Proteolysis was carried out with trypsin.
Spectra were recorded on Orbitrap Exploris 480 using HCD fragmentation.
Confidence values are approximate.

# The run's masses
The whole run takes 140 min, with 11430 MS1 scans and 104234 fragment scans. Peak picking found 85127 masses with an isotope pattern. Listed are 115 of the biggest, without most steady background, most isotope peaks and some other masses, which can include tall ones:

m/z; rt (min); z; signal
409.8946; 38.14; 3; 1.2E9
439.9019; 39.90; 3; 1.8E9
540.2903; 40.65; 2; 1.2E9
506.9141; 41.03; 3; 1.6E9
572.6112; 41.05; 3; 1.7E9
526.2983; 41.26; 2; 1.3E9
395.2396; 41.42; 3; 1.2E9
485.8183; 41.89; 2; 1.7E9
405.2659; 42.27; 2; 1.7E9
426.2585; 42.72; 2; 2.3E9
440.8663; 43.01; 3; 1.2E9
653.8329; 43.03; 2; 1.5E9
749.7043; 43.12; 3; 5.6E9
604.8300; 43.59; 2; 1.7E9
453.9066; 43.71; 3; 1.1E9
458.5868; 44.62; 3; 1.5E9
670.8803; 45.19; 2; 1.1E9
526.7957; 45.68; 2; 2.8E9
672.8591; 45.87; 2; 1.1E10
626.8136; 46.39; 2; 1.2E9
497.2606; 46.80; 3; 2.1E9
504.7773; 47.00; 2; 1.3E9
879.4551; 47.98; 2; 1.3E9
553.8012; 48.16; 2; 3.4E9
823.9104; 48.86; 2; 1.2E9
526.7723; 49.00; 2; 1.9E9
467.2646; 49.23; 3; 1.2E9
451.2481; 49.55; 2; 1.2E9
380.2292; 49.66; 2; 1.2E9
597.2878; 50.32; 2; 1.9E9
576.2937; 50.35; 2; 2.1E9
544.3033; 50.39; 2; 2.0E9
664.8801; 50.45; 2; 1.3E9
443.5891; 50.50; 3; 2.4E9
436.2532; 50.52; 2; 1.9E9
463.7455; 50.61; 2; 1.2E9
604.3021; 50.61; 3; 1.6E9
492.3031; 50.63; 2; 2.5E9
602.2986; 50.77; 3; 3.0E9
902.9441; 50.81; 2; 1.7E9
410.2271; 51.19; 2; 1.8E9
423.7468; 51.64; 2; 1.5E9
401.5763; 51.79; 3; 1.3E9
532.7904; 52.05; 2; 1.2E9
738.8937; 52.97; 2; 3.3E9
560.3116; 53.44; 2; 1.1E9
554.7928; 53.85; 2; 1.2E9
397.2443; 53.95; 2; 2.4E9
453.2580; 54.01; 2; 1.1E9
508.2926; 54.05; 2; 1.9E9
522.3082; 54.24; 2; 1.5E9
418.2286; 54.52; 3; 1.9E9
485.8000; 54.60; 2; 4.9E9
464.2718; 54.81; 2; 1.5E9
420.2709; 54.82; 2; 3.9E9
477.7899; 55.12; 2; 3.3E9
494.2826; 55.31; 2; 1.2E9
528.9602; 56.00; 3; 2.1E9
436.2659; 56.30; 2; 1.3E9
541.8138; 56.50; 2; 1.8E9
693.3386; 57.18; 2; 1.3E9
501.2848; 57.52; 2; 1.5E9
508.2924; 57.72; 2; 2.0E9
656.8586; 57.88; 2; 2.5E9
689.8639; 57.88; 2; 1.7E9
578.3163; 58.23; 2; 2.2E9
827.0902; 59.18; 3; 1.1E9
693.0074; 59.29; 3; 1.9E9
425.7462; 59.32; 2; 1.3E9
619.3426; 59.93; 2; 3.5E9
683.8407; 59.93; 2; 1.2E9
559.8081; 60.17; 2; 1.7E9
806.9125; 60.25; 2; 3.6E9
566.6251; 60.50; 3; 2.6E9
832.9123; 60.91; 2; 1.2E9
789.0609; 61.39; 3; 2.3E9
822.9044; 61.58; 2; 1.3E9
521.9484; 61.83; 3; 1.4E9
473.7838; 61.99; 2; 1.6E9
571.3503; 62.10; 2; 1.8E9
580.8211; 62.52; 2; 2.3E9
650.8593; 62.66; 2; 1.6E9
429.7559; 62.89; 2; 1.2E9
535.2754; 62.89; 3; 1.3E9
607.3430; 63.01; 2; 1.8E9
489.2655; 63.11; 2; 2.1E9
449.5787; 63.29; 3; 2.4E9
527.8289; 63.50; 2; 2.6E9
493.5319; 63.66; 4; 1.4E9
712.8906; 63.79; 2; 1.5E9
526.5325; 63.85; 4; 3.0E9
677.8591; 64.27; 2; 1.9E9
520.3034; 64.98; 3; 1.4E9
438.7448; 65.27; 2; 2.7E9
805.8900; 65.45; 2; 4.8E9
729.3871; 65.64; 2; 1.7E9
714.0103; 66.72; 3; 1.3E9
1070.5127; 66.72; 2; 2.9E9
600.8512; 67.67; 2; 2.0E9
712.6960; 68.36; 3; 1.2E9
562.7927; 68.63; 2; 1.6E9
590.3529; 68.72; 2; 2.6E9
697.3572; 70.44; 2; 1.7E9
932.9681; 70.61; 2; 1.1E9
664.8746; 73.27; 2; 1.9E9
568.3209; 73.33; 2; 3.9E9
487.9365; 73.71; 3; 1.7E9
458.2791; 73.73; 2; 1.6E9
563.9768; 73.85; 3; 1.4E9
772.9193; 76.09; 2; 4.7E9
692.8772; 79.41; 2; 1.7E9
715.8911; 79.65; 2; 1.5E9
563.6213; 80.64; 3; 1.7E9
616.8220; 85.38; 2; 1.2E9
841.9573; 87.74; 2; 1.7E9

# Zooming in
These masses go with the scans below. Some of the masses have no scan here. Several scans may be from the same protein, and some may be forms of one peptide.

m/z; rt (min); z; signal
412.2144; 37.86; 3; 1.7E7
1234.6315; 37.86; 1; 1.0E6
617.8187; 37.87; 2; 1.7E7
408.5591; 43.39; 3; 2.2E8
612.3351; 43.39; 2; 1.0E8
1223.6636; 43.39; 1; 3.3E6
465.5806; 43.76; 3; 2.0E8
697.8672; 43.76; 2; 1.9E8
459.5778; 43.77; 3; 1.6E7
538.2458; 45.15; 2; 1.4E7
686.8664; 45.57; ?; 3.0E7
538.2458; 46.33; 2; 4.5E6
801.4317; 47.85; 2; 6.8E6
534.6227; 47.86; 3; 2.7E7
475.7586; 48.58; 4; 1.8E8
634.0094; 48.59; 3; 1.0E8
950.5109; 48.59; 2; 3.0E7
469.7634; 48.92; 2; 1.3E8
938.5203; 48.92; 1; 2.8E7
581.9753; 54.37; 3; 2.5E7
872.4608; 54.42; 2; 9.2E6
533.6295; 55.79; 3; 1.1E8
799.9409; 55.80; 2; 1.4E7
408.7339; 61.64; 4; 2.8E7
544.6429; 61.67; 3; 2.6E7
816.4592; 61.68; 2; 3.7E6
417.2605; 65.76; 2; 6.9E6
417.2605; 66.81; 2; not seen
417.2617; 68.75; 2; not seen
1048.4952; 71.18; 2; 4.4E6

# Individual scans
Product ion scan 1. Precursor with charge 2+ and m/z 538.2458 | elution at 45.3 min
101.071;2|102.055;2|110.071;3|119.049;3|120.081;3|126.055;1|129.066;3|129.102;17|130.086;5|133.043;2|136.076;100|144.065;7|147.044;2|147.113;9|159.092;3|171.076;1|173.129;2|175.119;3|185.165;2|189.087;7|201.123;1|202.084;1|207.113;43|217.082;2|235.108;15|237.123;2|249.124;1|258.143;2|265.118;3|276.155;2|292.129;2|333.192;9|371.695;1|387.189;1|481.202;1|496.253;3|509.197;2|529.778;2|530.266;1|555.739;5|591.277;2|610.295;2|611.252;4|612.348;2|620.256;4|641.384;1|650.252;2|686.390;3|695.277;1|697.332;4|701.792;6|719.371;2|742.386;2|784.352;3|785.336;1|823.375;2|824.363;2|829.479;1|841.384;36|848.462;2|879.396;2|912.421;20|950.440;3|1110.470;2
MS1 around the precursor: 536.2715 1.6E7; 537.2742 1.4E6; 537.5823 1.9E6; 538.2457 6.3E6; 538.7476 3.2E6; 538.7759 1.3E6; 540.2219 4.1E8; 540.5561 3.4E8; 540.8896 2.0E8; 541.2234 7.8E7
Ion assignments:
147.113: y1
333.192: y2
496.253: y3
610.295: y4
697.332: y5
841.384: y7
912.421: y8
235.108: b2
292.129: b3
129.102: y1-H2O
130.086: y1-NH3
823.375: y7-H2O
824.363: y7-NH3
207.113: a2
101.071: internal AG-CO
129.066: internal AG
202.084: internal SN
136.076: immonium Y
159.092: immonium W
Assignment: YAGSSNYWK 0.99
Protein: Dipeptidyl-peptidase (EAJ06_15495, A0A4V1YV67, Bacteroides intestinalis)

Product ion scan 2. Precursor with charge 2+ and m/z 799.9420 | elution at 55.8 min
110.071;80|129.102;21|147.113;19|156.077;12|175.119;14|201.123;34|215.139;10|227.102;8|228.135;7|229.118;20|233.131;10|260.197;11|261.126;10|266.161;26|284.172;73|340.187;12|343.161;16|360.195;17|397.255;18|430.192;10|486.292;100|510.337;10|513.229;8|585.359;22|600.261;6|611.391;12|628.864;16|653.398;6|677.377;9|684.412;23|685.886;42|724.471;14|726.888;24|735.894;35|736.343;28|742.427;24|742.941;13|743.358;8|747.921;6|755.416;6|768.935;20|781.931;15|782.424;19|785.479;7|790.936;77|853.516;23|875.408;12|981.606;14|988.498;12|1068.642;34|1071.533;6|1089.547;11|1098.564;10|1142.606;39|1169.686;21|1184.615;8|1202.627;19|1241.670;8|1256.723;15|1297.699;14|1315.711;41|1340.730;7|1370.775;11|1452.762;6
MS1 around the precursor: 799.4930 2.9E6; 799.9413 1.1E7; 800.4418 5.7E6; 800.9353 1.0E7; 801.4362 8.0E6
Ion assignments:
147.113: y1
284.172: y2
397.255: y3
510.337: y4
611.391: y5
724.471: y6
853.516: y7
981.606: y8
1068.642: y9
1169.686: y10
1256.723: y11
628.864: y11++
1370.775: y12
685.886: y12++
742.427: y13++
229.118: b2
343.161: b3
430.192: b4
875.408: b8
988.498: b9
1089.547: b10
1202.627: b11
1315.711: b12
1452.762: b13
726.888: b13++
129.102: y1-H2O
266.161: y2-H2O
677.377: y12-NH3++
513.229: b5-H2O
600.261: b6-H2O
1071.533: b10-H2O
1184.615: b11-H2O
1297.699: b12-H2O
201.123: a2
790.936: p-H2O++
215.139: internal LT
228.135: internal LN
110.071: immonium H
Assignment: DLNSTSKELTLLHK 0.99
Protein: Dipeptidyl-peptidase (EAJ06_15495, A0A4V1YV67, Bacteroides intestinalis)

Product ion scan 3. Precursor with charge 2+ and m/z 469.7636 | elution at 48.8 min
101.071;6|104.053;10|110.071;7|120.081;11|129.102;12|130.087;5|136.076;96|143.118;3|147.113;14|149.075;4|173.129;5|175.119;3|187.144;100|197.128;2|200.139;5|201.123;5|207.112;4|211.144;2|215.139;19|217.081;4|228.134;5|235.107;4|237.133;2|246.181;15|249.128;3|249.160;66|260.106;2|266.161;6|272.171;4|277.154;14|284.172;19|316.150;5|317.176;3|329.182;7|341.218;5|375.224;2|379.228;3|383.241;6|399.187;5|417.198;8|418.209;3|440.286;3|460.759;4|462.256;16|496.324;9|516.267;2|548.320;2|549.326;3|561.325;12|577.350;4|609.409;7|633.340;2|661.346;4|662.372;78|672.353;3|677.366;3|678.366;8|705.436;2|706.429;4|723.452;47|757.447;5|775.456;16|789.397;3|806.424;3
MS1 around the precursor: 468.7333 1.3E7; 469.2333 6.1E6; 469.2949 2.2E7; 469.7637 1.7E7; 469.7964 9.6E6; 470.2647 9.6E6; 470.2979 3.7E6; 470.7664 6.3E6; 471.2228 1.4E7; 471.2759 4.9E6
Ion assignments:
147.113: y1
246.181: y2
375.224: y3
462.256: y4
561.325: y5
662.372: y6
775.456: y7
277.154: b2
129.102: y1-H2O
130.087: y1-NH3
757.447: y7-H2O
379.228: y7-H2O++
249.160: a2
460.759: p-H2O++
173.129: internal TV-CO
201.123: internal TV
217.081: internal SE
316.150: internal VSE
417.198: internal TVSE
136.076: immonium Y
Assignment: YLTVSEVK 0.99
Protein: Dipeptidyl-peptidase (EAJ06_15495, A0A4V1YV67, Bacteroides intestinalis)
Looks chimeric with: TINILVHK [z=2] - b2 215.139, y2 284.172, b3 329.182, y3 383.241, y4 496.324, y5 609.409, y6 723.452

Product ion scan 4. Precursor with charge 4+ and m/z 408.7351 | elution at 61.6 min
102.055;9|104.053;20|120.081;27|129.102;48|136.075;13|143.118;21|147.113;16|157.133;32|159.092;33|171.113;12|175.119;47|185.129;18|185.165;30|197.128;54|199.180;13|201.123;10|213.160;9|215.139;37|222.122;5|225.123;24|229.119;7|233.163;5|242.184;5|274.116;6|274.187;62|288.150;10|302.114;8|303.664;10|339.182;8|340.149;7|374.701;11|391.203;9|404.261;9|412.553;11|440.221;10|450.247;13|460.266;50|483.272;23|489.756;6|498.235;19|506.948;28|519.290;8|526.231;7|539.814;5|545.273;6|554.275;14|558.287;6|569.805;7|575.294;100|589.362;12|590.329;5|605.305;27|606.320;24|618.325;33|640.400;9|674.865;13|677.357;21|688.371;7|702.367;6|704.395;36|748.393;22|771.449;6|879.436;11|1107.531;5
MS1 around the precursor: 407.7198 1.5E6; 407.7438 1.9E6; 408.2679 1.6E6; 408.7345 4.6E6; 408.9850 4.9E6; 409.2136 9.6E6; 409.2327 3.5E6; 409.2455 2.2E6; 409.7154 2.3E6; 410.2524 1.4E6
Ion assignments:
175.119: y1
404.261: y3
519.290: y4
606.320: y5
303.664: y5++
677.357: y6
339.182: y6++
748.393: y7
374.701: y7++
879.436: y8
440.221: y8++
489.756: y9++
554.275: y10++
618.325: y11++
412.553: y11+++
674.865: y12++
450.247: y12+++
483.272: y13+++
506.948: y14+++
185.129: b2
545.273: y10-H2O++
157.133: a2
102.055: immonium E
104.053: immonium M
Assignment: LAVLKEVMAASDKTR 0.99
Protein: Dipeptidyl-peptidase (EAJ06_15495, A0A4V1YV67, Bacteroides intestinalis)

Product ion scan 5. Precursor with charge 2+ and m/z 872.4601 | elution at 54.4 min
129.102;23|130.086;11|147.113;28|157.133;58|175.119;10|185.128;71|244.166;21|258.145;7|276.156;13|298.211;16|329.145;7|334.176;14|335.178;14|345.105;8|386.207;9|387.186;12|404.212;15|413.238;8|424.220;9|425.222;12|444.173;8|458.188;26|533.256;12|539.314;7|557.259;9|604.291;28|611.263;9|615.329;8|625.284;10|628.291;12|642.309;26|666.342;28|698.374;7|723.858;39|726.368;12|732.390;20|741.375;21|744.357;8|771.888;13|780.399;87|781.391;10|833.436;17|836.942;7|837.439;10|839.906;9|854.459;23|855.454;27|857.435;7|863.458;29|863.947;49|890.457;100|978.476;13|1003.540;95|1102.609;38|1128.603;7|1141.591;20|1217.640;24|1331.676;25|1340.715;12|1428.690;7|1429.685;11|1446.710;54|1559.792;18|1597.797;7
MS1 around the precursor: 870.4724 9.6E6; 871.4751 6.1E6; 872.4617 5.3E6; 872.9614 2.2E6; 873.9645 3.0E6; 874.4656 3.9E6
Ion assignments:
147.113: y1
276.156: y2
404.212: y3
533.256: y4
604.291: y5
732.390: y6
833.436: y7
890.457: y8
1003.540: y9
1102.609: y10
1217.640: y11
1331.676: y12
666.342: y12++
1446.710: y13
723.858: y13++
1559.792: y14
780.399: y14++
836.942: y15++
185.128: b2
298.211: b3
413.238: b4
642.309: b6
741.375: b7
854.459: b8
1340.715: b13
1597.797: b15
129.102: y1-H2O
130.086: y1-NH3
258.145: y2-H2O
386.207: y3-H2O
387.186: y3-NH3
1428.690: y13-H2O
1429.685: y13-NH3
771.888: y14-NH3++
625.284: b6-NH3
837.439: b8-NH3
726.368: b14-NH3++
157.133: a2
863.458: p-H2O++
863.947: p-NH3++
329.145: internal NDV
345.105: internal DND
444.173: internal DNDV
458.188: internal IDND
Assignment: AIIDNDVLGTKAEQEK 0.99
Protein: Dipeptidyl-peptidase (EAJ06_15495, A0A4V1YV67, Bacteroides intestinalis)

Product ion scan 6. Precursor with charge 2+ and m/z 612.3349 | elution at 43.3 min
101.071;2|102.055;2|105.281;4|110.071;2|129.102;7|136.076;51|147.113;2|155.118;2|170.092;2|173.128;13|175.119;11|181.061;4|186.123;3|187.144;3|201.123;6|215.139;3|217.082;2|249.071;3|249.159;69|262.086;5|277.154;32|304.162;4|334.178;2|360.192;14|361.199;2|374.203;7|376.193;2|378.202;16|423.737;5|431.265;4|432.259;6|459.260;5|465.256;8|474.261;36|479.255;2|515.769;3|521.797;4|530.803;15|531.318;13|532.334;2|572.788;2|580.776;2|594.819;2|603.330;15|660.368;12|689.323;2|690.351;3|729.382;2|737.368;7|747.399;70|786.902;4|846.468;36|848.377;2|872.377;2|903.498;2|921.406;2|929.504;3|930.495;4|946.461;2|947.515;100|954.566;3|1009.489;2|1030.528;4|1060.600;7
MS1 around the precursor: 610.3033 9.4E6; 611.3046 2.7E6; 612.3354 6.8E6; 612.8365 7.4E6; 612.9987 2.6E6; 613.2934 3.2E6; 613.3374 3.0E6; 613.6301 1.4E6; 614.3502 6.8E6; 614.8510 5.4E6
Against scan 3, the neutral mass is about 285.14 Da heavier. The peaks in common include scan 3's b2. Shifted by that mass: scan 3's y1 to 432.259 (y3 here), y3 to 660.368 (y5 here), y4 to 747.399 (y6 here), y5 to 846.468 (y7 here), y6 to 947.515 (y8 here).
Ion assignments:
175.119: y1
304.162: y2
432.259: y3
660.368: y5
747.399: y6
374.203: y6++
846.468: y7
423.737: y7++
947.515: y8
474.261: y8++
1060.600: y9
530.803: y9++
277.154: b2
378.202: b3
729.382: y6-H2O
929.504: y8-H2O
930.495: y8-NH3
465.256: y8-H2O++
521.797: y9-H2O++
360.192: b3-H2O
459.260: b4-H2O
249.159: a2
603.330: p-H2O++
173.128: internal TV-CO
187.144: internal LT-CO
201.123: internal TV
215.139: internal LT
217.082: internal SE
102.055: immonium E
136.076: immonium Y
Assignment: YLTVSEVKER 0.99
Protein: Dipeptidyl-peptidase (EAJ06_15495, A0A4V1YV67, Bacteroides intestinalis)

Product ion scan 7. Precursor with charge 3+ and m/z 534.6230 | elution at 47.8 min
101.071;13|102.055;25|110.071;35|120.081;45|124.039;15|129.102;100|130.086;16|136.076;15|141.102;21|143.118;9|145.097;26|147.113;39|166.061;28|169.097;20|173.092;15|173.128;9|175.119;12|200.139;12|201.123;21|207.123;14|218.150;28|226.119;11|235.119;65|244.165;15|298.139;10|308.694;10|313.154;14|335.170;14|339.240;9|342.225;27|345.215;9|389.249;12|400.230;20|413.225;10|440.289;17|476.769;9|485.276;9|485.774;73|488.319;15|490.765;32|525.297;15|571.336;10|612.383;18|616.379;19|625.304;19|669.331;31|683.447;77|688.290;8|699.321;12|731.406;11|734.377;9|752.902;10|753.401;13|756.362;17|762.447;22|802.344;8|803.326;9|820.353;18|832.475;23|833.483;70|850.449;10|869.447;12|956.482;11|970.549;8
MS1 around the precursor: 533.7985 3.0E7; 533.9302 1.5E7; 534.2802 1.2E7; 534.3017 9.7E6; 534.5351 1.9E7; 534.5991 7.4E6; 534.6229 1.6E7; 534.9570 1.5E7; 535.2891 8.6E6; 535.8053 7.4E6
Ion assignments:
147.113: y1
244.165: y2
345.215: y3
683.447: y6
342.225: y6++
571.336: y11++
752.902: y14++
169.097: b2
298.139: b3
820.353: b8
129.102: y1-H2O
130.086: y1-NH3
688.290: b7-H2O
802.344: b8-H2O
803.326: b8-NH3
141.102: a2
339.240: internal PLK
440.289: internal PLKT
102.055: immonium E
136.076: immonium Y
753.401: y14++ M+1
Assignment: PAEYSASNVPLKTPK 0.99
Protein: Dipeptidyl-peptidase (EAJ06_15495, A0A4V1YV67, Bacteroides intestinalis)

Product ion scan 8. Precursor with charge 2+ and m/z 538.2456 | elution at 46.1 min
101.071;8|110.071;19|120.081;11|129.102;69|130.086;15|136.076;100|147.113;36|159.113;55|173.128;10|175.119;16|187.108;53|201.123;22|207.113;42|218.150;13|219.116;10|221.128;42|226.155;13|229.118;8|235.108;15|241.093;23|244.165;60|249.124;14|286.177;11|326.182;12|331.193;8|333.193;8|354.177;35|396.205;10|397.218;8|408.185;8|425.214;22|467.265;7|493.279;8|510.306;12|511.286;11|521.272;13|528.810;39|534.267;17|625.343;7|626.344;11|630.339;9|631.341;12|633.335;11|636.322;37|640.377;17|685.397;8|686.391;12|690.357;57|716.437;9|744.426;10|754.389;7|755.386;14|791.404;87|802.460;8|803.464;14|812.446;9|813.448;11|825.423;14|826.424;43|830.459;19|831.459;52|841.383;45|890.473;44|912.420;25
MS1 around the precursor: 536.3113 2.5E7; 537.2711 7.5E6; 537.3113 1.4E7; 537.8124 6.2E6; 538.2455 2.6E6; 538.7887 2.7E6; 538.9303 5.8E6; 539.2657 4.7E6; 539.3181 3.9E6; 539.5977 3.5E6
The same precursor as scan 1. Shared peaks include scan 1's b2, y1, y2, y7 and y8.
Ion assignments:
147.113: y1
333.193: y2
841.383: y7
912.420: y8
235.108: b2
129.102: y1-H2O
130.086: y1-NH3
207.113: a2
136.076: immonium Y
Assignment: YAGSSNYWK 0.99
Protein: Dipeptidyl-peptidase (EAJ06_15495, A0A4V1YV67, Bacteroides intestinalis)

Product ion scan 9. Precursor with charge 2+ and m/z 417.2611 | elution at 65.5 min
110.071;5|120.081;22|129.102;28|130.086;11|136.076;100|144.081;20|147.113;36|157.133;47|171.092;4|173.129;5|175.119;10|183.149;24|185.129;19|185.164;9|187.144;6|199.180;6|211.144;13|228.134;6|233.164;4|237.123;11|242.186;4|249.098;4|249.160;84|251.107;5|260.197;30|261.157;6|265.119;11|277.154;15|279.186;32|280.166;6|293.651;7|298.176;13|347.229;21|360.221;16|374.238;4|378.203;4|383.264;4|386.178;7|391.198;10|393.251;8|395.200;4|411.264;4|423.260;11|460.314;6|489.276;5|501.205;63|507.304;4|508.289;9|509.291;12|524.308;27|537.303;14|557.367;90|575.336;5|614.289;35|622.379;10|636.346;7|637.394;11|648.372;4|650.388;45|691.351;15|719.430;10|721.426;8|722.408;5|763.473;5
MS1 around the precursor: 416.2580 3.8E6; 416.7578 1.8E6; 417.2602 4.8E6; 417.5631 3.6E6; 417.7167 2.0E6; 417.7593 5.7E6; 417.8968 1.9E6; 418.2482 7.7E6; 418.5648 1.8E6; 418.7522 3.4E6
Ion assignments:
147.113: y1
260.197: y2
347.229: y3
460.314: y4
557.367: y5
279.186: y5++
277.154: b2
129.102: y1-H2O
130.086: y1-NH3
242.186: y2-H2O
249.160: a2
280.166: internal PIS-H2O
298.176: internal PIS
136.076: immonium Y
Assignment: YLPISIK 0.85
Protein: Dipeptidyl-peptidase (EAJ06_15495, A0A4V1YV67, Bacteroides intestinalis)

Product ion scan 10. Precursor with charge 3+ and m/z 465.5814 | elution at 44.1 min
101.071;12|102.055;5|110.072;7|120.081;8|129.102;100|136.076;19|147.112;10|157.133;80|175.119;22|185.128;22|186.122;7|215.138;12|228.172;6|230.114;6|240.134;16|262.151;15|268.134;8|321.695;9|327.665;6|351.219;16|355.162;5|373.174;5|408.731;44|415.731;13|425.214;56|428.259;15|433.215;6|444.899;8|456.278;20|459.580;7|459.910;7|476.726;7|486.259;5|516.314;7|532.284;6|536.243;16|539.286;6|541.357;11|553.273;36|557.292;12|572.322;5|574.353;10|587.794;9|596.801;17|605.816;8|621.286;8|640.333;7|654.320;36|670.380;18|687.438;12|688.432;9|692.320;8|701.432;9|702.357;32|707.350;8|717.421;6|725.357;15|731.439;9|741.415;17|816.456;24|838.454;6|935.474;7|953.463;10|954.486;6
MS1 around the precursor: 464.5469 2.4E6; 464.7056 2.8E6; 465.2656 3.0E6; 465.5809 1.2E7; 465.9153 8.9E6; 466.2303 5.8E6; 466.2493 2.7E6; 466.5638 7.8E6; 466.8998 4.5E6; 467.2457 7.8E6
Ion assignments:
175.119: y1
262.151: y2
425.214: y3
553.273: y4
654.320: y5
327.665: y5++
725.357: y6
953.463: y8
185.128: b2
557.292: b5
670.380: b6
741.415: b7
536.243: y4-NH3
268.134: y4-H2O++
707.350: y6-H2O
532.284: y9-H2O++
596.801: y10-H2O++
539.286: b5-H2O
157.133: a2
459.580: p-H2O+++
230.114: internal TQ
355.162: internal EKD-H2O
373.174: internal EKD
486.259: internal IEKD
101.071: immonium Q
102.055: immonium E
136.076: immonium Y
459.910: p-H2O+++ M+1
Assignment: AIEKDLATQYSR 0.50; else AIEKDIATQYSR 0.50
Protein: Dipeptidyl-peptidase (EAJ06_15495, A0A4V1YV67, Bacteroides intestinalis)

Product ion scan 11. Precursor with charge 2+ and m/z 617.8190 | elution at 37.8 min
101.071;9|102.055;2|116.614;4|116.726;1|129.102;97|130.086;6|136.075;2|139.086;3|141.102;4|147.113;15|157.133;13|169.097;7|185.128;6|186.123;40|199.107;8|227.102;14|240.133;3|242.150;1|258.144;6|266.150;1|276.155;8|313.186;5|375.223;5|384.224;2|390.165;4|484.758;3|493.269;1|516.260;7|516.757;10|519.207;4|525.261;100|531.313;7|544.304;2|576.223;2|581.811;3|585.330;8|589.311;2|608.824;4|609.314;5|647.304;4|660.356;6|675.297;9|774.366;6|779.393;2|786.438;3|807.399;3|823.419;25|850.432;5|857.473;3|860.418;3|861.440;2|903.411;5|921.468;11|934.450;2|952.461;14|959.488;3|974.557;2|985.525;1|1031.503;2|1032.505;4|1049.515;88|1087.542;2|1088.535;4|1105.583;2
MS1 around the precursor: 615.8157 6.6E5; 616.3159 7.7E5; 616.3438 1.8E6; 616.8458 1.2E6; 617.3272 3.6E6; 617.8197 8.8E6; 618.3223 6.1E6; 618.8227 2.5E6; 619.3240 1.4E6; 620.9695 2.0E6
Ion assignments:
147.113: y1
276.155: y2
375.223: y3
531.313: y5
660.356: y6
823.419: y7
952.461: y8
1049.515: y9
525.261: y9++
589.311: y10++
186.123: b2
860.418: b8
959.488: b9
129.102: y1-H2O
130.086: y1-NH3
258.144: y2-H2O
934.450: y8-H2O
1031.503: y9-H2O
516.260: y9-H2O++
169.097: b2-NH3
266.150: b3-NH3
199.107: internal PE-CO
227.102: internal PE
390.165: internal PEY
519.207: internal PEYE
675.297: internal PEYEGV
102.055: immonium E
136.075: immonium Y
Assignment: GKPEYEGVVEK 0.99
Protein: Dipeptidyl-peptidase (EAJ06_15495, A0A4V1YV67, Bacteroides intestinalis)
Looks chimeric with: ALQAAM[Oxidation]DKIEK [z=2] - b2 185.128, b3 313.186, b4 384.224, y6 779.393, y7 850.432, y8 921.468, b10 1087.542

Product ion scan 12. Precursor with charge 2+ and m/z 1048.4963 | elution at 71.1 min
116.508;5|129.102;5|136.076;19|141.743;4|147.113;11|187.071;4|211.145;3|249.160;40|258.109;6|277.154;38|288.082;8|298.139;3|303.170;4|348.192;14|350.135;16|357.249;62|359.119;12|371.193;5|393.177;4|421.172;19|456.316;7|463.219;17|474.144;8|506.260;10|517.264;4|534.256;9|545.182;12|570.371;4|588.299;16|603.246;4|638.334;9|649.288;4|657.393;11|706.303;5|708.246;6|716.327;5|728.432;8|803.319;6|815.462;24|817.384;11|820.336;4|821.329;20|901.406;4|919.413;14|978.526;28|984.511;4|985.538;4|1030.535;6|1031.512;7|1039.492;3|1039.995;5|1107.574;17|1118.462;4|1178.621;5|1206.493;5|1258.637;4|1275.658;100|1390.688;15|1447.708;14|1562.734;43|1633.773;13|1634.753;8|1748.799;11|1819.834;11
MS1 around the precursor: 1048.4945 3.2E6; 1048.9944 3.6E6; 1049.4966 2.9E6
Ion assignments:
147.113: y1
357.249: y3
456.316: y4
657.393: y6
728.432: y7
815.462: y8
978.526: y9
1107.574: y10
1275.658: y12
638.334: y12++
1390.688: y13
1447.708: y14
1562.734: y15
1633.773: y16
817.384: y16++
1748.799: y17
1819.834: y18
277.154: b2
348.192: b3
463.219: b4
534.256: b5
649.288: b6
706.303: b7
821.329: b8
1118.462: b11
129.102: y1-H2O
1258.637: y12-NH3
803.319: b8-H2O
249.160: a2
506.260: a5
1039.492: p-H2O++
187.071: internal AD
211.145: internal PL
258.109: internal ADA
288.082: internal N[Deamidated]GD
298.139: internal PAE
350.135: internal YAD
359.119: internal DAN[Deamidated]G
421.172: internal YADA
136.076: immonium Y
1039.995: p-H2O++ M+1
Assignment: IYADAN[Deamidated]GDPAEYSASNVPLK 0.99
Protein: Dipeptidyl-peptidase (EAJ06_15495, A0A4V1YV67, Bacteroides intestinalis)

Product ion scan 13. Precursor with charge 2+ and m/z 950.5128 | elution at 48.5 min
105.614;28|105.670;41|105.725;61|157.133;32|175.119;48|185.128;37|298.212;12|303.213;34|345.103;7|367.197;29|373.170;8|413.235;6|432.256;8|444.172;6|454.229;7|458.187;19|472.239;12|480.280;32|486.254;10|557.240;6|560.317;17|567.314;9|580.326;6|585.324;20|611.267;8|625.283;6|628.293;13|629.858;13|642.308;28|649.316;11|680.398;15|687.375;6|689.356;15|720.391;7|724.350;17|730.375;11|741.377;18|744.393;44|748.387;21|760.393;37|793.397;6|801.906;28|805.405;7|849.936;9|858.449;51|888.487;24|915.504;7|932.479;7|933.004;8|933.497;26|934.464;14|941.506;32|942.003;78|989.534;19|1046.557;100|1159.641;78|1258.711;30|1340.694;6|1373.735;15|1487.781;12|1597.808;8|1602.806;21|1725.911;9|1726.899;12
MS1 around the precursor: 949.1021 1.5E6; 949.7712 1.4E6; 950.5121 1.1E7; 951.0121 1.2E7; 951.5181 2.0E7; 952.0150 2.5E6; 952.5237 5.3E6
Relative to scan 5, this peptide measures about 156.11 Da heavier. Recurring here: scan 5's b2, b3, b4, b6, b7, b13 and b15. Shifted by that mass: that scan's y1 to 303.213 (y2 here), y2 to 432.256 (y3 here), y3 to 560.317 (y4 here), y4 to 689.356 (y5 here), y5 to 760.393 (y6 here).
Ion assignments:
175.119: y1
303.213: y2
432.256: y3
560.317: y4
689.356: y5
760.393: y6
888.487: y7
989.534: y8
1046.557: y9
1159.641: y10
580.326: y10++
1258.711: y11
629.858: y11++
1373.735: y12
687.375: y12++
1487.781: y13
744.393: y13++
1602.806: y14
801.906: y14++
858.449: y15++
185.128: b2
298.212: b3
413.235: b4
642.308: b6
741.377: b7
1340.694: b13
1597.808: b15
1725.911: b16
793.397: y14-NH3++
849.936: y15-NH3++
625.283: b6-NH3
724.350: b7-NH3
157.133: a2
941.506: p-H2O++
942.003: p-NH3++
345.103: internal DND
444.172: internal DNDV
458.187: internal IDND
Assignment: AIIDNDVLGTKAEQEKR 0.99
Protein: Dipeptidyl-peptidase (EAJ06_15495, A0A4V1YV67, Bacteroides intestinalis)

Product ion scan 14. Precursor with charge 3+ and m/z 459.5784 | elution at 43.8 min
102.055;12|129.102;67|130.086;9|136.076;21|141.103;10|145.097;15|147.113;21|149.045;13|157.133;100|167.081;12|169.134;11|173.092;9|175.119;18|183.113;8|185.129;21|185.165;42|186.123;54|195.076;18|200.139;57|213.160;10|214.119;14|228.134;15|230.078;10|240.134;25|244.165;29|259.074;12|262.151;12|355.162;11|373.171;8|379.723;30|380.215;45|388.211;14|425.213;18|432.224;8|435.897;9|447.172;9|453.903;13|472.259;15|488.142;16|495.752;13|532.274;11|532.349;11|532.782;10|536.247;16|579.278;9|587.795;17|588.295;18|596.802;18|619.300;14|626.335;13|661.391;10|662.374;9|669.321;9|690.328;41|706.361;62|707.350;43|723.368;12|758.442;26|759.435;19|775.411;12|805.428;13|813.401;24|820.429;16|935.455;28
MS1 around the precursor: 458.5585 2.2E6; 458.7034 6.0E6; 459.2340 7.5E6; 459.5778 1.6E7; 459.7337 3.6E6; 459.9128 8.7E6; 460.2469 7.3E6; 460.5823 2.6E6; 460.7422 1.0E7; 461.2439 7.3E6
Ion assignments:
175.119: y1
262.151: y2
425.213: y3
707.350: y6
820.429: y7
935.455: y8
532.274: y9++
596.802: y10++
435.897: y11+++
185.129: b2
536.247: y4-NH3
690.328: y6-NH3
587.795: y10-H2O++
588.295: y10-NH3++
157.133: a2
453.903: p-NH3+++
355.162: internal EKD-H2O
373.171: internal EKD
102.055: immonium E
136.076: immonium Y
Assignment: AIEKDLAT[Dehydrated]QYSR 0.45; else AIEKDIAT[Dehydrated]QYSR 0.45
Protein: Dipeptidyl-peptidase (EAJ06_15495, A0A4V1YV67, Bacteroides intestinalis)

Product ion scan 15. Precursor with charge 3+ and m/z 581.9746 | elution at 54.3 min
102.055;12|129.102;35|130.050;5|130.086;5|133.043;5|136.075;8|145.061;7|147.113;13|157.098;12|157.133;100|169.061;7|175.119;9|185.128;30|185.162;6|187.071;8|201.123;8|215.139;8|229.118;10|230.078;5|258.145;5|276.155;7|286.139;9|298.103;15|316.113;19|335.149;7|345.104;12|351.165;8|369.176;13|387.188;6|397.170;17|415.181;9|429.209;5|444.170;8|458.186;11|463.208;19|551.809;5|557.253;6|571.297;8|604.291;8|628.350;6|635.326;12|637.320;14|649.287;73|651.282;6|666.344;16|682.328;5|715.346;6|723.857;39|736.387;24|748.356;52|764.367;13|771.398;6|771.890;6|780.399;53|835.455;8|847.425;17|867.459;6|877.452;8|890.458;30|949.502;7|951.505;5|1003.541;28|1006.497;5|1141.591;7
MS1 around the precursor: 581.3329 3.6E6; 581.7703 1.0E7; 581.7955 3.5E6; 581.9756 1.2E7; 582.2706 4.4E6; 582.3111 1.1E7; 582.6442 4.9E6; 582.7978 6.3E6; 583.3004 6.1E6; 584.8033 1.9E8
Same neutral mass as scan 5, at another charge and at about the same time. The peaks in common include that scan's y1, y2, y5, y8, y9, y12++, y13++ and y14++.
Ion assignments:
147.113: y1
276.155: y2
604.291: y5
890.458: y8
1003.541: y9
551.809: y10++
666.344: y12++
723.857: y13++
780.399: y14++
185.128: b2
129.102: y1-H2O
130.086: y1-NH3
258.145: y2-H2O
387.188: y3-NH3
715.346: y13-NH3++
771.398: y14-H2O++
771.890: y14-NH3++
157.133: a2
345.104: internal DND
444.170: internal DNDV
458.186: internal IDND
102.055: immonium E
Assignment: AIIDNDVLGTKAEQEK 0.99
Protein: Dipeptidyl-peptidase (EAJ06_15495, A0A4V1YV67, Bacteroides intestinalis)
Looks chimeric with: EGEVVWQC[Carbamidomethyl]R [z=2] - y1 175.119, b2 187.071, b3 316.113, y2 335.149, b4 415.181, y3 463.208, y4 649.287, y5 748.356, y6 847.425

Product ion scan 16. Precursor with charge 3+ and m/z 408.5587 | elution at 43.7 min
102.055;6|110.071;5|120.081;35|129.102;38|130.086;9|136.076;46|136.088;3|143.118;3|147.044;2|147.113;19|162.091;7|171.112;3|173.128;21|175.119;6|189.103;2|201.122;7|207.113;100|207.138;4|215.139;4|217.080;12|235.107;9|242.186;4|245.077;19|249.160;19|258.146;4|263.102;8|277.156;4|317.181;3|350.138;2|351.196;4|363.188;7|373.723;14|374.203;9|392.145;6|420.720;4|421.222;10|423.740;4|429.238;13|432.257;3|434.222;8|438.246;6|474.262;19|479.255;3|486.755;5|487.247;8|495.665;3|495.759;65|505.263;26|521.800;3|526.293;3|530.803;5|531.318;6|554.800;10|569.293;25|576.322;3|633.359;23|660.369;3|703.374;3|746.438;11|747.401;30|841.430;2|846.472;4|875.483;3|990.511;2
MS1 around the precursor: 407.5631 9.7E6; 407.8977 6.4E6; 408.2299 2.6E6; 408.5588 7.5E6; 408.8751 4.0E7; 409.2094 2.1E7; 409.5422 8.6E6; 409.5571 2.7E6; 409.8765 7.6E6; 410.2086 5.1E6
The same neutral mass as scan 6, in a different charge state and at about the same time. Shared peaks include scan 6's y3, y5, y6, y6++, y7, y7++, y8++ and y9++.
Ion assignments:
175.119: y1
432.257: y3
660.369: y5
747.401: y6
374.203: y6++
846.472: y7
423.740: y7++
474.262: y8++
530.803: y9++
277.156: b2
521.800: y9-H2O++
249.160: a2
102.055: immonium E
136.076: immonium Y
Assignment: YLTVSEVKER 0.99
Protein: Dipeptidyl-peptidase (EAJ06_15495, A0A4V1YV67, Bacteroides intestinalis)
Looks chimeric with: SFDELKAASEK [z=3] - y1 147.113, b2 235.107, b3 350.138, y3 363.188, y4 434.222, y5 505.263, y6 633.359, y7 746.438, y8 875.483, y9 990.511

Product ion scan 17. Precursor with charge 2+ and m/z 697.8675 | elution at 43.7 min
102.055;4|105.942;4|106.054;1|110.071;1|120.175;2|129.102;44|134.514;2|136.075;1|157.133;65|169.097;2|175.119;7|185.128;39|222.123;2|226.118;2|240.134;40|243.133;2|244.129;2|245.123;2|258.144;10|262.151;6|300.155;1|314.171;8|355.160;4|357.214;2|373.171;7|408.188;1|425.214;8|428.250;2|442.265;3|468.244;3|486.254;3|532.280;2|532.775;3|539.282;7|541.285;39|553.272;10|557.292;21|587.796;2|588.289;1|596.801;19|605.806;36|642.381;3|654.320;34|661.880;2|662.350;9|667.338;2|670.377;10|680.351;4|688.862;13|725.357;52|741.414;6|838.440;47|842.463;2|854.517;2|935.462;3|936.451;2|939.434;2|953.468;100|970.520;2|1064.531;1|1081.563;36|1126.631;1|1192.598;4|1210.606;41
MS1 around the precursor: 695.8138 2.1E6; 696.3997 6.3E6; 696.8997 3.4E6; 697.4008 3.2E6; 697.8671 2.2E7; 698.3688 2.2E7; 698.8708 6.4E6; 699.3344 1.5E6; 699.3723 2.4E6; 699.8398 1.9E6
Ion assignments:
175.119: y1
262.151: y2
425.214: y3
553.272: y4
654.320: y5
725.357: y6
838.440: y7
953.468: y8
1081.563: y9
541.285: y9++
1210.606: y10
605.806: y10++
662.350: y11++
185.128: b2
314.171: b3
442.265: b4
557.292: b5
670.377: b6
741.414: b7
842.463: b8
970.520: b9
245.123: y2-NH3
408.188: y3-NH3
935.462: y8-H2O
1064.531: y9-NH3
532.280: y9-H2O++
532.775: y9-NH3++
1192.598: y10-H2O
596.801: y10-H2O++
539.282: b5-H2O
157.133: a2
642.381: a6
688.862: p-H2O++
240.134: internal EK-H2O
243.133: internal IE
244.129: internal KD
258.144: internal EK
300.155: internal DLA
355.160: internal EKD-H2O
357.214: internal KDL
373.171: internal EKD
428.250: internal KDLA
486.254: internal IEKD
102.055: immonium E
136.075: immonium Y
Assignment: AIEKDLATQYSR 0.50; else AIEKDIATQYSR 0.50
Protein: Dipeptidyl-peptidase (EAJ06_15495, A0A4V1YV67, Bacteroides intestinalis)

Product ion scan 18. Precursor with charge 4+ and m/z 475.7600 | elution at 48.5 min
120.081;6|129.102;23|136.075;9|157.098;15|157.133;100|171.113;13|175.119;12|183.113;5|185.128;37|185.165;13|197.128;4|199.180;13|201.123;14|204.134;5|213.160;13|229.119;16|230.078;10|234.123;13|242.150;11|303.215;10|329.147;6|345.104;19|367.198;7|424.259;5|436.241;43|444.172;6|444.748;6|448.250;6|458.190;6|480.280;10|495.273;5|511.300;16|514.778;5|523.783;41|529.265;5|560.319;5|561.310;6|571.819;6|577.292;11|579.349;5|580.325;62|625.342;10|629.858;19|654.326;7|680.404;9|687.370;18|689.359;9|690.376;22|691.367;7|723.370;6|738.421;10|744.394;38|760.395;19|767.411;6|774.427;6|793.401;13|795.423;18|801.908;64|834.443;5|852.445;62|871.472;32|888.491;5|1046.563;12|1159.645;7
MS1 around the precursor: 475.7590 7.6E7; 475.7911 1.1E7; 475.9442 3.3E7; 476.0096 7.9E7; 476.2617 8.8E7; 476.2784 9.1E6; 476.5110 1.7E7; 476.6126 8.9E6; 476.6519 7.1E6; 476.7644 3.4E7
Same neutral mass as scan 13, at another charge and at about the same time. Shared peaks include that scan's y7, y9, y10, y10++, y11++, y12++, y13++ and y14++.
Ion assignments:
175.119: y1
303.215: y2
560.319: y4
689.359: y5
760.395: y6
888.491: y7
444.748: y7++
495.273: y8++
1046.563: y9
523.783: y9++
1159.645: y10
580.325: y10++
629.858: y11++
687.370: y12++
744.394: y13++
801.908: y14++
185.128: b2
871.472: y7-NH3
514.778: y9-H2O++
793.401: y14-NH3++
723.370: b7-H2O
157.133: a2
171.113: internal LG
185.165: internal VL-CO
201.123: internal ID-CO
213.160: internal VL
229.119: internal ID
230.078: internal DN
329.147: internal NDV
345.104: internal DND
444.172: internal DNDV
458.190: internal IDND
Assignment: AIIDNDVLGTKAEQEKR 0.99
Protein: Dipeptidyl-peptidase (EAJ06_15495, A0A4V1YV67, Bacteroides intestinalis)
Looks chimeric with: VGDTVLYGK [z=2] - b2 157.098, y2 204.134, y3 367.198, y4 480.280, y5 579.349, y7 795.423, y8 852.445

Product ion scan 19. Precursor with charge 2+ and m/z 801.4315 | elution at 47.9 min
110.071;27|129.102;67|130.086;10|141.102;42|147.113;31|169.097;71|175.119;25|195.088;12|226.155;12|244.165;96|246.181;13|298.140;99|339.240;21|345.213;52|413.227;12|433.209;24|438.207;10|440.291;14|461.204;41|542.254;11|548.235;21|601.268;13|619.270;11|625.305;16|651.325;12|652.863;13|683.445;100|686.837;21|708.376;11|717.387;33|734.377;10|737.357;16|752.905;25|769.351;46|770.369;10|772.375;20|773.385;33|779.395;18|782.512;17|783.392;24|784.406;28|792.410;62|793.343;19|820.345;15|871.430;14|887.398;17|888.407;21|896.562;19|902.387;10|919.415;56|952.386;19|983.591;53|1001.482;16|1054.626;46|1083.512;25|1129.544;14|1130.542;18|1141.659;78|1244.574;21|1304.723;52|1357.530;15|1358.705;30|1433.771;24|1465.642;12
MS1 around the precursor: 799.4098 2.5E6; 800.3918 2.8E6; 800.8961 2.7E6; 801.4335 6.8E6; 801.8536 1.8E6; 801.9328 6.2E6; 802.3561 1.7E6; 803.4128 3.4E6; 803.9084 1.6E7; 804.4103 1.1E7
Same neutral mass as scan 7, at another charge and at about the same time. The peaks in common include scan 7's b2, b3, b8, y1, y2, y3, y6 and y14++.
Ion assignments:
147.113: y1
244.165: y2
345.213: y3
683.445: y6
782.512: y7
896.562: y8
983.591: y9
1054.626: y10
1141.659: y11
1304.723: y12
652.863: y12++
1433.771: y13
717.387: y13++
752.905: y14++
169.097: b2
298.140: b3
461.204: b4
548.235: b5
619.270: b6
820.345: b8
919.415: b9
1129.544: b11
1358.705: b13
129.102: y1-H2O
130.086: y1-NH3
226.155: y2-H2O
708.376: y13-H2O++
601.268: b6-H2O
902.387: b9-NH3
141.102: a2
433.209: a4
339.240: internal PLK
1130.542: b11 M+1
Assignment: PAEYSASNVPLKTPK 0.99
Protein: Dipeptidyl-peptidase (EAJ06_15495, A0A4V1YV67, Bacteroides intestinalis)

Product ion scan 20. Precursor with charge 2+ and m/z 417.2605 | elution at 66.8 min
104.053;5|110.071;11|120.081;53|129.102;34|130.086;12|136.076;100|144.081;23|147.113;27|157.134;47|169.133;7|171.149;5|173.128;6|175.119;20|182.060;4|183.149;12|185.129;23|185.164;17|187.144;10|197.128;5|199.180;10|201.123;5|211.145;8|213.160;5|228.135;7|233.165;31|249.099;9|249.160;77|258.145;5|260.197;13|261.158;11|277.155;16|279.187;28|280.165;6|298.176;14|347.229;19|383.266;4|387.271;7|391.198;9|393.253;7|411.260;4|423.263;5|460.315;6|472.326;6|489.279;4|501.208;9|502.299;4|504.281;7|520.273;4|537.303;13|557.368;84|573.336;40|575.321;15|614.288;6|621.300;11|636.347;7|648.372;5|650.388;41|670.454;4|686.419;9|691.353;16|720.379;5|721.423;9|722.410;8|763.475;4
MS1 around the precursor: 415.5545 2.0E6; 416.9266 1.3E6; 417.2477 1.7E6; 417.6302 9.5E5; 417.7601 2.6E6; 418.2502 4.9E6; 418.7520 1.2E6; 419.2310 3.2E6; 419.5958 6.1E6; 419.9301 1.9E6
Same precursor as scan 9. Recurring here: that scan's b2, y1, y2, y3, y4, y5 and y5++.
Ion assignments:
147.113: y1
260.197: y2
347.229: y3
460.315: y4
557.368: y5
279.187: y5++
670.454: y6
277.155: b2
129.102: y1-H2O
130.086: y1-NH3
249.160: a2
280.165: internal PIS-H2O
298.176: internal PIS
411.260: internal LPIS
136.076: immonium Y
Assignment: YLPISIK 0.95
Protein: Dipeptidyl-peptidase (EAJ06_15495, A0A4V1YV67, Bacteroides intestinalis)

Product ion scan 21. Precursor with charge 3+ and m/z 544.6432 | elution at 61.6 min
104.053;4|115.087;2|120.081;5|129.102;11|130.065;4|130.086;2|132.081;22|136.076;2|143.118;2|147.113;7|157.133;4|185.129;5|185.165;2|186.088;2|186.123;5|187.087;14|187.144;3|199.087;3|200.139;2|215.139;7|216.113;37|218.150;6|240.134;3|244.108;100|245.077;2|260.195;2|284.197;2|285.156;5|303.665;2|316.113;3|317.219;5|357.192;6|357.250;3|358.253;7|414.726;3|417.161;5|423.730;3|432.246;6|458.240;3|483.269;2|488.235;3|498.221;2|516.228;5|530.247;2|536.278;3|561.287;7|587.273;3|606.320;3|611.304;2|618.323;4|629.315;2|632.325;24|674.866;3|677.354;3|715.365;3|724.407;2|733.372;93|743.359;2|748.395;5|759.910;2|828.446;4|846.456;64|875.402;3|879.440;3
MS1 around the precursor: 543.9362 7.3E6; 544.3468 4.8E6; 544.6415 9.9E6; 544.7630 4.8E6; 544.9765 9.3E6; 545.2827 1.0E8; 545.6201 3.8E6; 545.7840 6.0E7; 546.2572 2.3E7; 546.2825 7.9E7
Same neutral mass as scan 4, in a different charge state and at about the same time. Shared peaks include that scan's y5, y5++, y6, y7, y8, y11++, y12++ and y13+++.
Ion assignments:
606.320: y5
303.665: y5++
677.354: y6
748.395: y7
879.440: y8
618.323: y11++
674.866: y12++
724.407: y13++
483.269: y13+++
759.910: y14++
185.129: b2
284.197: b3
157.133: a2
104.053: immonium M
Assignment: LAVLKEVMAASDKTR 0.90
Protein: Dipeptidyl-peptidase (EAJ06_15495, A0A4V1YV67, Bacteroides intestinalis)
Looks chimeric with: GWITAEDVAK [z=2] - y1 147.113, y2 218.150, b2 244.108, y3 317.219, b3 357.192, y4 432.246, b4 458.240, y5 561.287, y6 632.325, y7 733.372, y8 846.456

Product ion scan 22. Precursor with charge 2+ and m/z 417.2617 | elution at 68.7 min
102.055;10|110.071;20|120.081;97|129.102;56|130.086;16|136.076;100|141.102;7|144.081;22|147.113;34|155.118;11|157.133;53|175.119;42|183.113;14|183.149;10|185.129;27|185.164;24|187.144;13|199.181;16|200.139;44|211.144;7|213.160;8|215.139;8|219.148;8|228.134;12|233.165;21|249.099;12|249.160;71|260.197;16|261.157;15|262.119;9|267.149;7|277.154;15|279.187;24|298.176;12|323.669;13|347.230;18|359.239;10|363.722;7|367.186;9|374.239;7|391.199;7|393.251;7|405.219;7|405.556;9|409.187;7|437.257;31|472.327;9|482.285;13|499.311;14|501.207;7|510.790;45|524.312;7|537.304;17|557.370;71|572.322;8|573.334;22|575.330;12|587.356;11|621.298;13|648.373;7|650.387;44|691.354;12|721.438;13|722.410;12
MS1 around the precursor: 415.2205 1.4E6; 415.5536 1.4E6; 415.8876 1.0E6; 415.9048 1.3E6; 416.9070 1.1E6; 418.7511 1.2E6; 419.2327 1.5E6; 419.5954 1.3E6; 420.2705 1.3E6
Same precursor as scan 9, but 3 min later. The peaks in common include scan 9's b2, y1, y2, y3, y5 and y5++.
Ion assignments:
147.113: y1
260.197: y2
347.230: y3
557.370: y5
279.187: y5++
277.154: b2
129.102: y1-H2O
130.086: y1-NH3
249.160: a2
298.176: internal PIS
136.076: immonium Y
Assignment: YLPISIK 0.55
Protein: Dipeptidyl-peptidase (EAJ06_15495, A0A4V1YV67, Bacteroides intestinalis), if the peptide is right

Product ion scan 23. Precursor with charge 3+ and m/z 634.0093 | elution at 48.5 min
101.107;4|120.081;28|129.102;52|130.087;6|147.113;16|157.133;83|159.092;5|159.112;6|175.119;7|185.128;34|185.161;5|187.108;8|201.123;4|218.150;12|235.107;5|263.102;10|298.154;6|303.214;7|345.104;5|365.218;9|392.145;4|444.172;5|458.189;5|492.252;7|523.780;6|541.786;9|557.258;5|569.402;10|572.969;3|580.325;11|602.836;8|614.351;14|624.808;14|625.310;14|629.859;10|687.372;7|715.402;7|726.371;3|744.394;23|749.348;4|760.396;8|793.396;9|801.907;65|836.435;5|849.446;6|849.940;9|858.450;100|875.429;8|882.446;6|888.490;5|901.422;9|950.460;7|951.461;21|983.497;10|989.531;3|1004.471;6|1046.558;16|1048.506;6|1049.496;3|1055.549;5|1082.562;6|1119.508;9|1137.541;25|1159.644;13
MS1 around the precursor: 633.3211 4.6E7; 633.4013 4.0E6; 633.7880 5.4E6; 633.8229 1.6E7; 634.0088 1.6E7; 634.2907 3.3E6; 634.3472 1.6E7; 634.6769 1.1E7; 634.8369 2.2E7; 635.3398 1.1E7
Same neutral mass as scan 18, in a different charge state and at about the same time. Shared peaks include that scan's y9, y9++, y10, y10++, y11++, y12++, y13++ and y14++.
Ion assignments:
175.119: y1
303.214: y2
760.396: y6
888.490: y7
989.531: y8
1046.558: y9
523.780: y9++
1159.644: y10
580.325: y10++
629.859: y11++
687.372: y12++
744.394: y13++
801.907: y14++
858.450: y15++
185.128: b2
793.396: y14-NH3++
849.446: y15-H2O++
849.940: y15-NH3++
726.371: b14-NH3++
157.133: a2
345.104: internal DND
444.172: internal DNDV
458.189: internal IDND
101.107: immonium K
Assignment: AIIDNDVLGTKAEQEKR 0.99
Protein: Dipeptidyl-peptidase (EAJ06_15495, A0A4V1YV67, Bacteroides intestinalis)
Looks chimeric with: FDEC[Carbamidomethyl]TPIQEK [z=2] - y1 147.113, b2 263.102, b3 392.145, y5 614.351, y6 715.402, y7 875.429, y8 1004.471

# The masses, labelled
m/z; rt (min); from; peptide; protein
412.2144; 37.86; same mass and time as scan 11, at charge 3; GKPEYEGVVEK; Dipeptidyl-peptidase (A0A4V1YV67)
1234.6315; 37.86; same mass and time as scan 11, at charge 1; GKPEYEGVVEK; Dipeptidyl-peptidase (A0A4V1YV67)
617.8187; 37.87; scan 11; GKPEYEGVVEK; Dipeptidyl-peptidase (A0A4V1YV67)
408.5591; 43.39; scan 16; YLTVSEVKER; Dipeptidyl-peptidase (A0A4V1YV67)
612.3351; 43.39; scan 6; YLTVSEVKER; Dipeptidyl-peptidase (A0A4V1YV67)
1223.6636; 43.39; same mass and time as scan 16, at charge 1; YLTVSEVKER; Dipeptidyl-peptidase (A0A4V1YV67)
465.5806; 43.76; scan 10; AIEKDLATQYSR (I or L uncertain); Dipeptidyl-peptidase (A0A4V1YV67)
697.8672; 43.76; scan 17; AIEKDLATQYSR (I or L uncertain); Dipeptidyl-peptidase (A0A4V1YV67)
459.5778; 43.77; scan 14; AIEKDLAT[Dehydrated]QYSR (I or L uncertain); Dipeptidyl-peptidase (A0A4V1YV67)
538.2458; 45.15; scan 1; YAGSSNYWK; Dipeptidyl-peptidase (A0A4V1YV67)
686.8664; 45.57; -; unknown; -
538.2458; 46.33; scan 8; YAGSSNYWK; Dipeptidyl-peptidase (A0A4V1YV67)
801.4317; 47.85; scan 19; PAEYSASNVPLKTPK; Dipeptidyl-peptidase (A0A4V1YV67)
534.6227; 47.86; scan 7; PAEYSASNVPLKTPK; Dipeptidyl-peptidase (A0A4V1YV67)
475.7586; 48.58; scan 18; AIIDNDVLGTKAEQEKR; Dipeptidyl-peptidase (A0A4V1YV67)
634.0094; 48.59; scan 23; AIIDNDVLGTKAEQEKR; Dipeptidyl-peptidase (A0A4V1YV67)
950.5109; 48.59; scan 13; AIIDNDVLGTKAEQEKR; Dipeptidyl-peptidase (A0A4V1YV67)
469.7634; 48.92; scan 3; YLTVSEVK; Dipeptidyl-peptidase (A0A4V1YV67)
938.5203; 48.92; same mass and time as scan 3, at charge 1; YLTVSEVK; Dipeptidyl-peptidase (A0A4V1YV67)
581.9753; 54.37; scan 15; AIIDNDVLGTKAEQEK; Dipeptidyl-peptidase (A0A4V1YV67)
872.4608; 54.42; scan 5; AIIDNDVLGTKAEQEK; Dipeptidyl-peptidase (A0A4V1YV67)
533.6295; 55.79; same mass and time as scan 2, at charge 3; DLNSTSKELTLLHK; Dipeptidyl-peptidase (A0A4V1YV67)
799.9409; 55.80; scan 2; DLNSTSKELTLLHK; Dipeptidyl-peptidase (A0A4V1YV67)
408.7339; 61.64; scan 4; LAVLKEVMAASDKTR; Dipeptidyl-peptidase (A0A4V1YV67)
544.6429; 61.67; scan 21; LAVLKEVMAASDKTR; Dipeptidyl-peptidase (A0A4V1YV67)
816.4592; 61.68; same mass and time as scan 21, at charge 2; LAVLKEVMAASDKTR; Dipeptidyl-peptidase (A0A4V1YV67)
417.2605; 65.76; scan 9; YLPISIK; Dipeptidyl-peptidase (A0A4V1YV67)
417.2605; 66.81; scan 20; YLPISIK; Dipeptidyl-peptidase (A0A4V1YV67)
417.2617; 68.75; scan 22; YLPISIK (uncertain); Dipeptidyl-peptidase (A0A4V1YV67), if the peptide is right
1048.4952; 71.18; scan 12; IYADAN[Deamidated]GDPAEYSASNVPLK; Dipeptidyl-peptidase (A0A4V1YV67)

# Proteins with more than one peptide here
- Scans 1, 2, 3, 4, 5, 6, 7, 8, 9, 10, 11, 12, 13, 14, 15, 16, 17, 18, 19, 20, 21 and 23: 12 peptides of Dipeptidyl-peptidase (EAJ06_15495, A0A4V1YV67, Bacteroides intestinalis). These scans cover residues 210-239, 259-268, 284-298, 305-313, 321-337, 344-354, 493-504 and 516-529 of its 695 residues. Scan 22 may belong here too.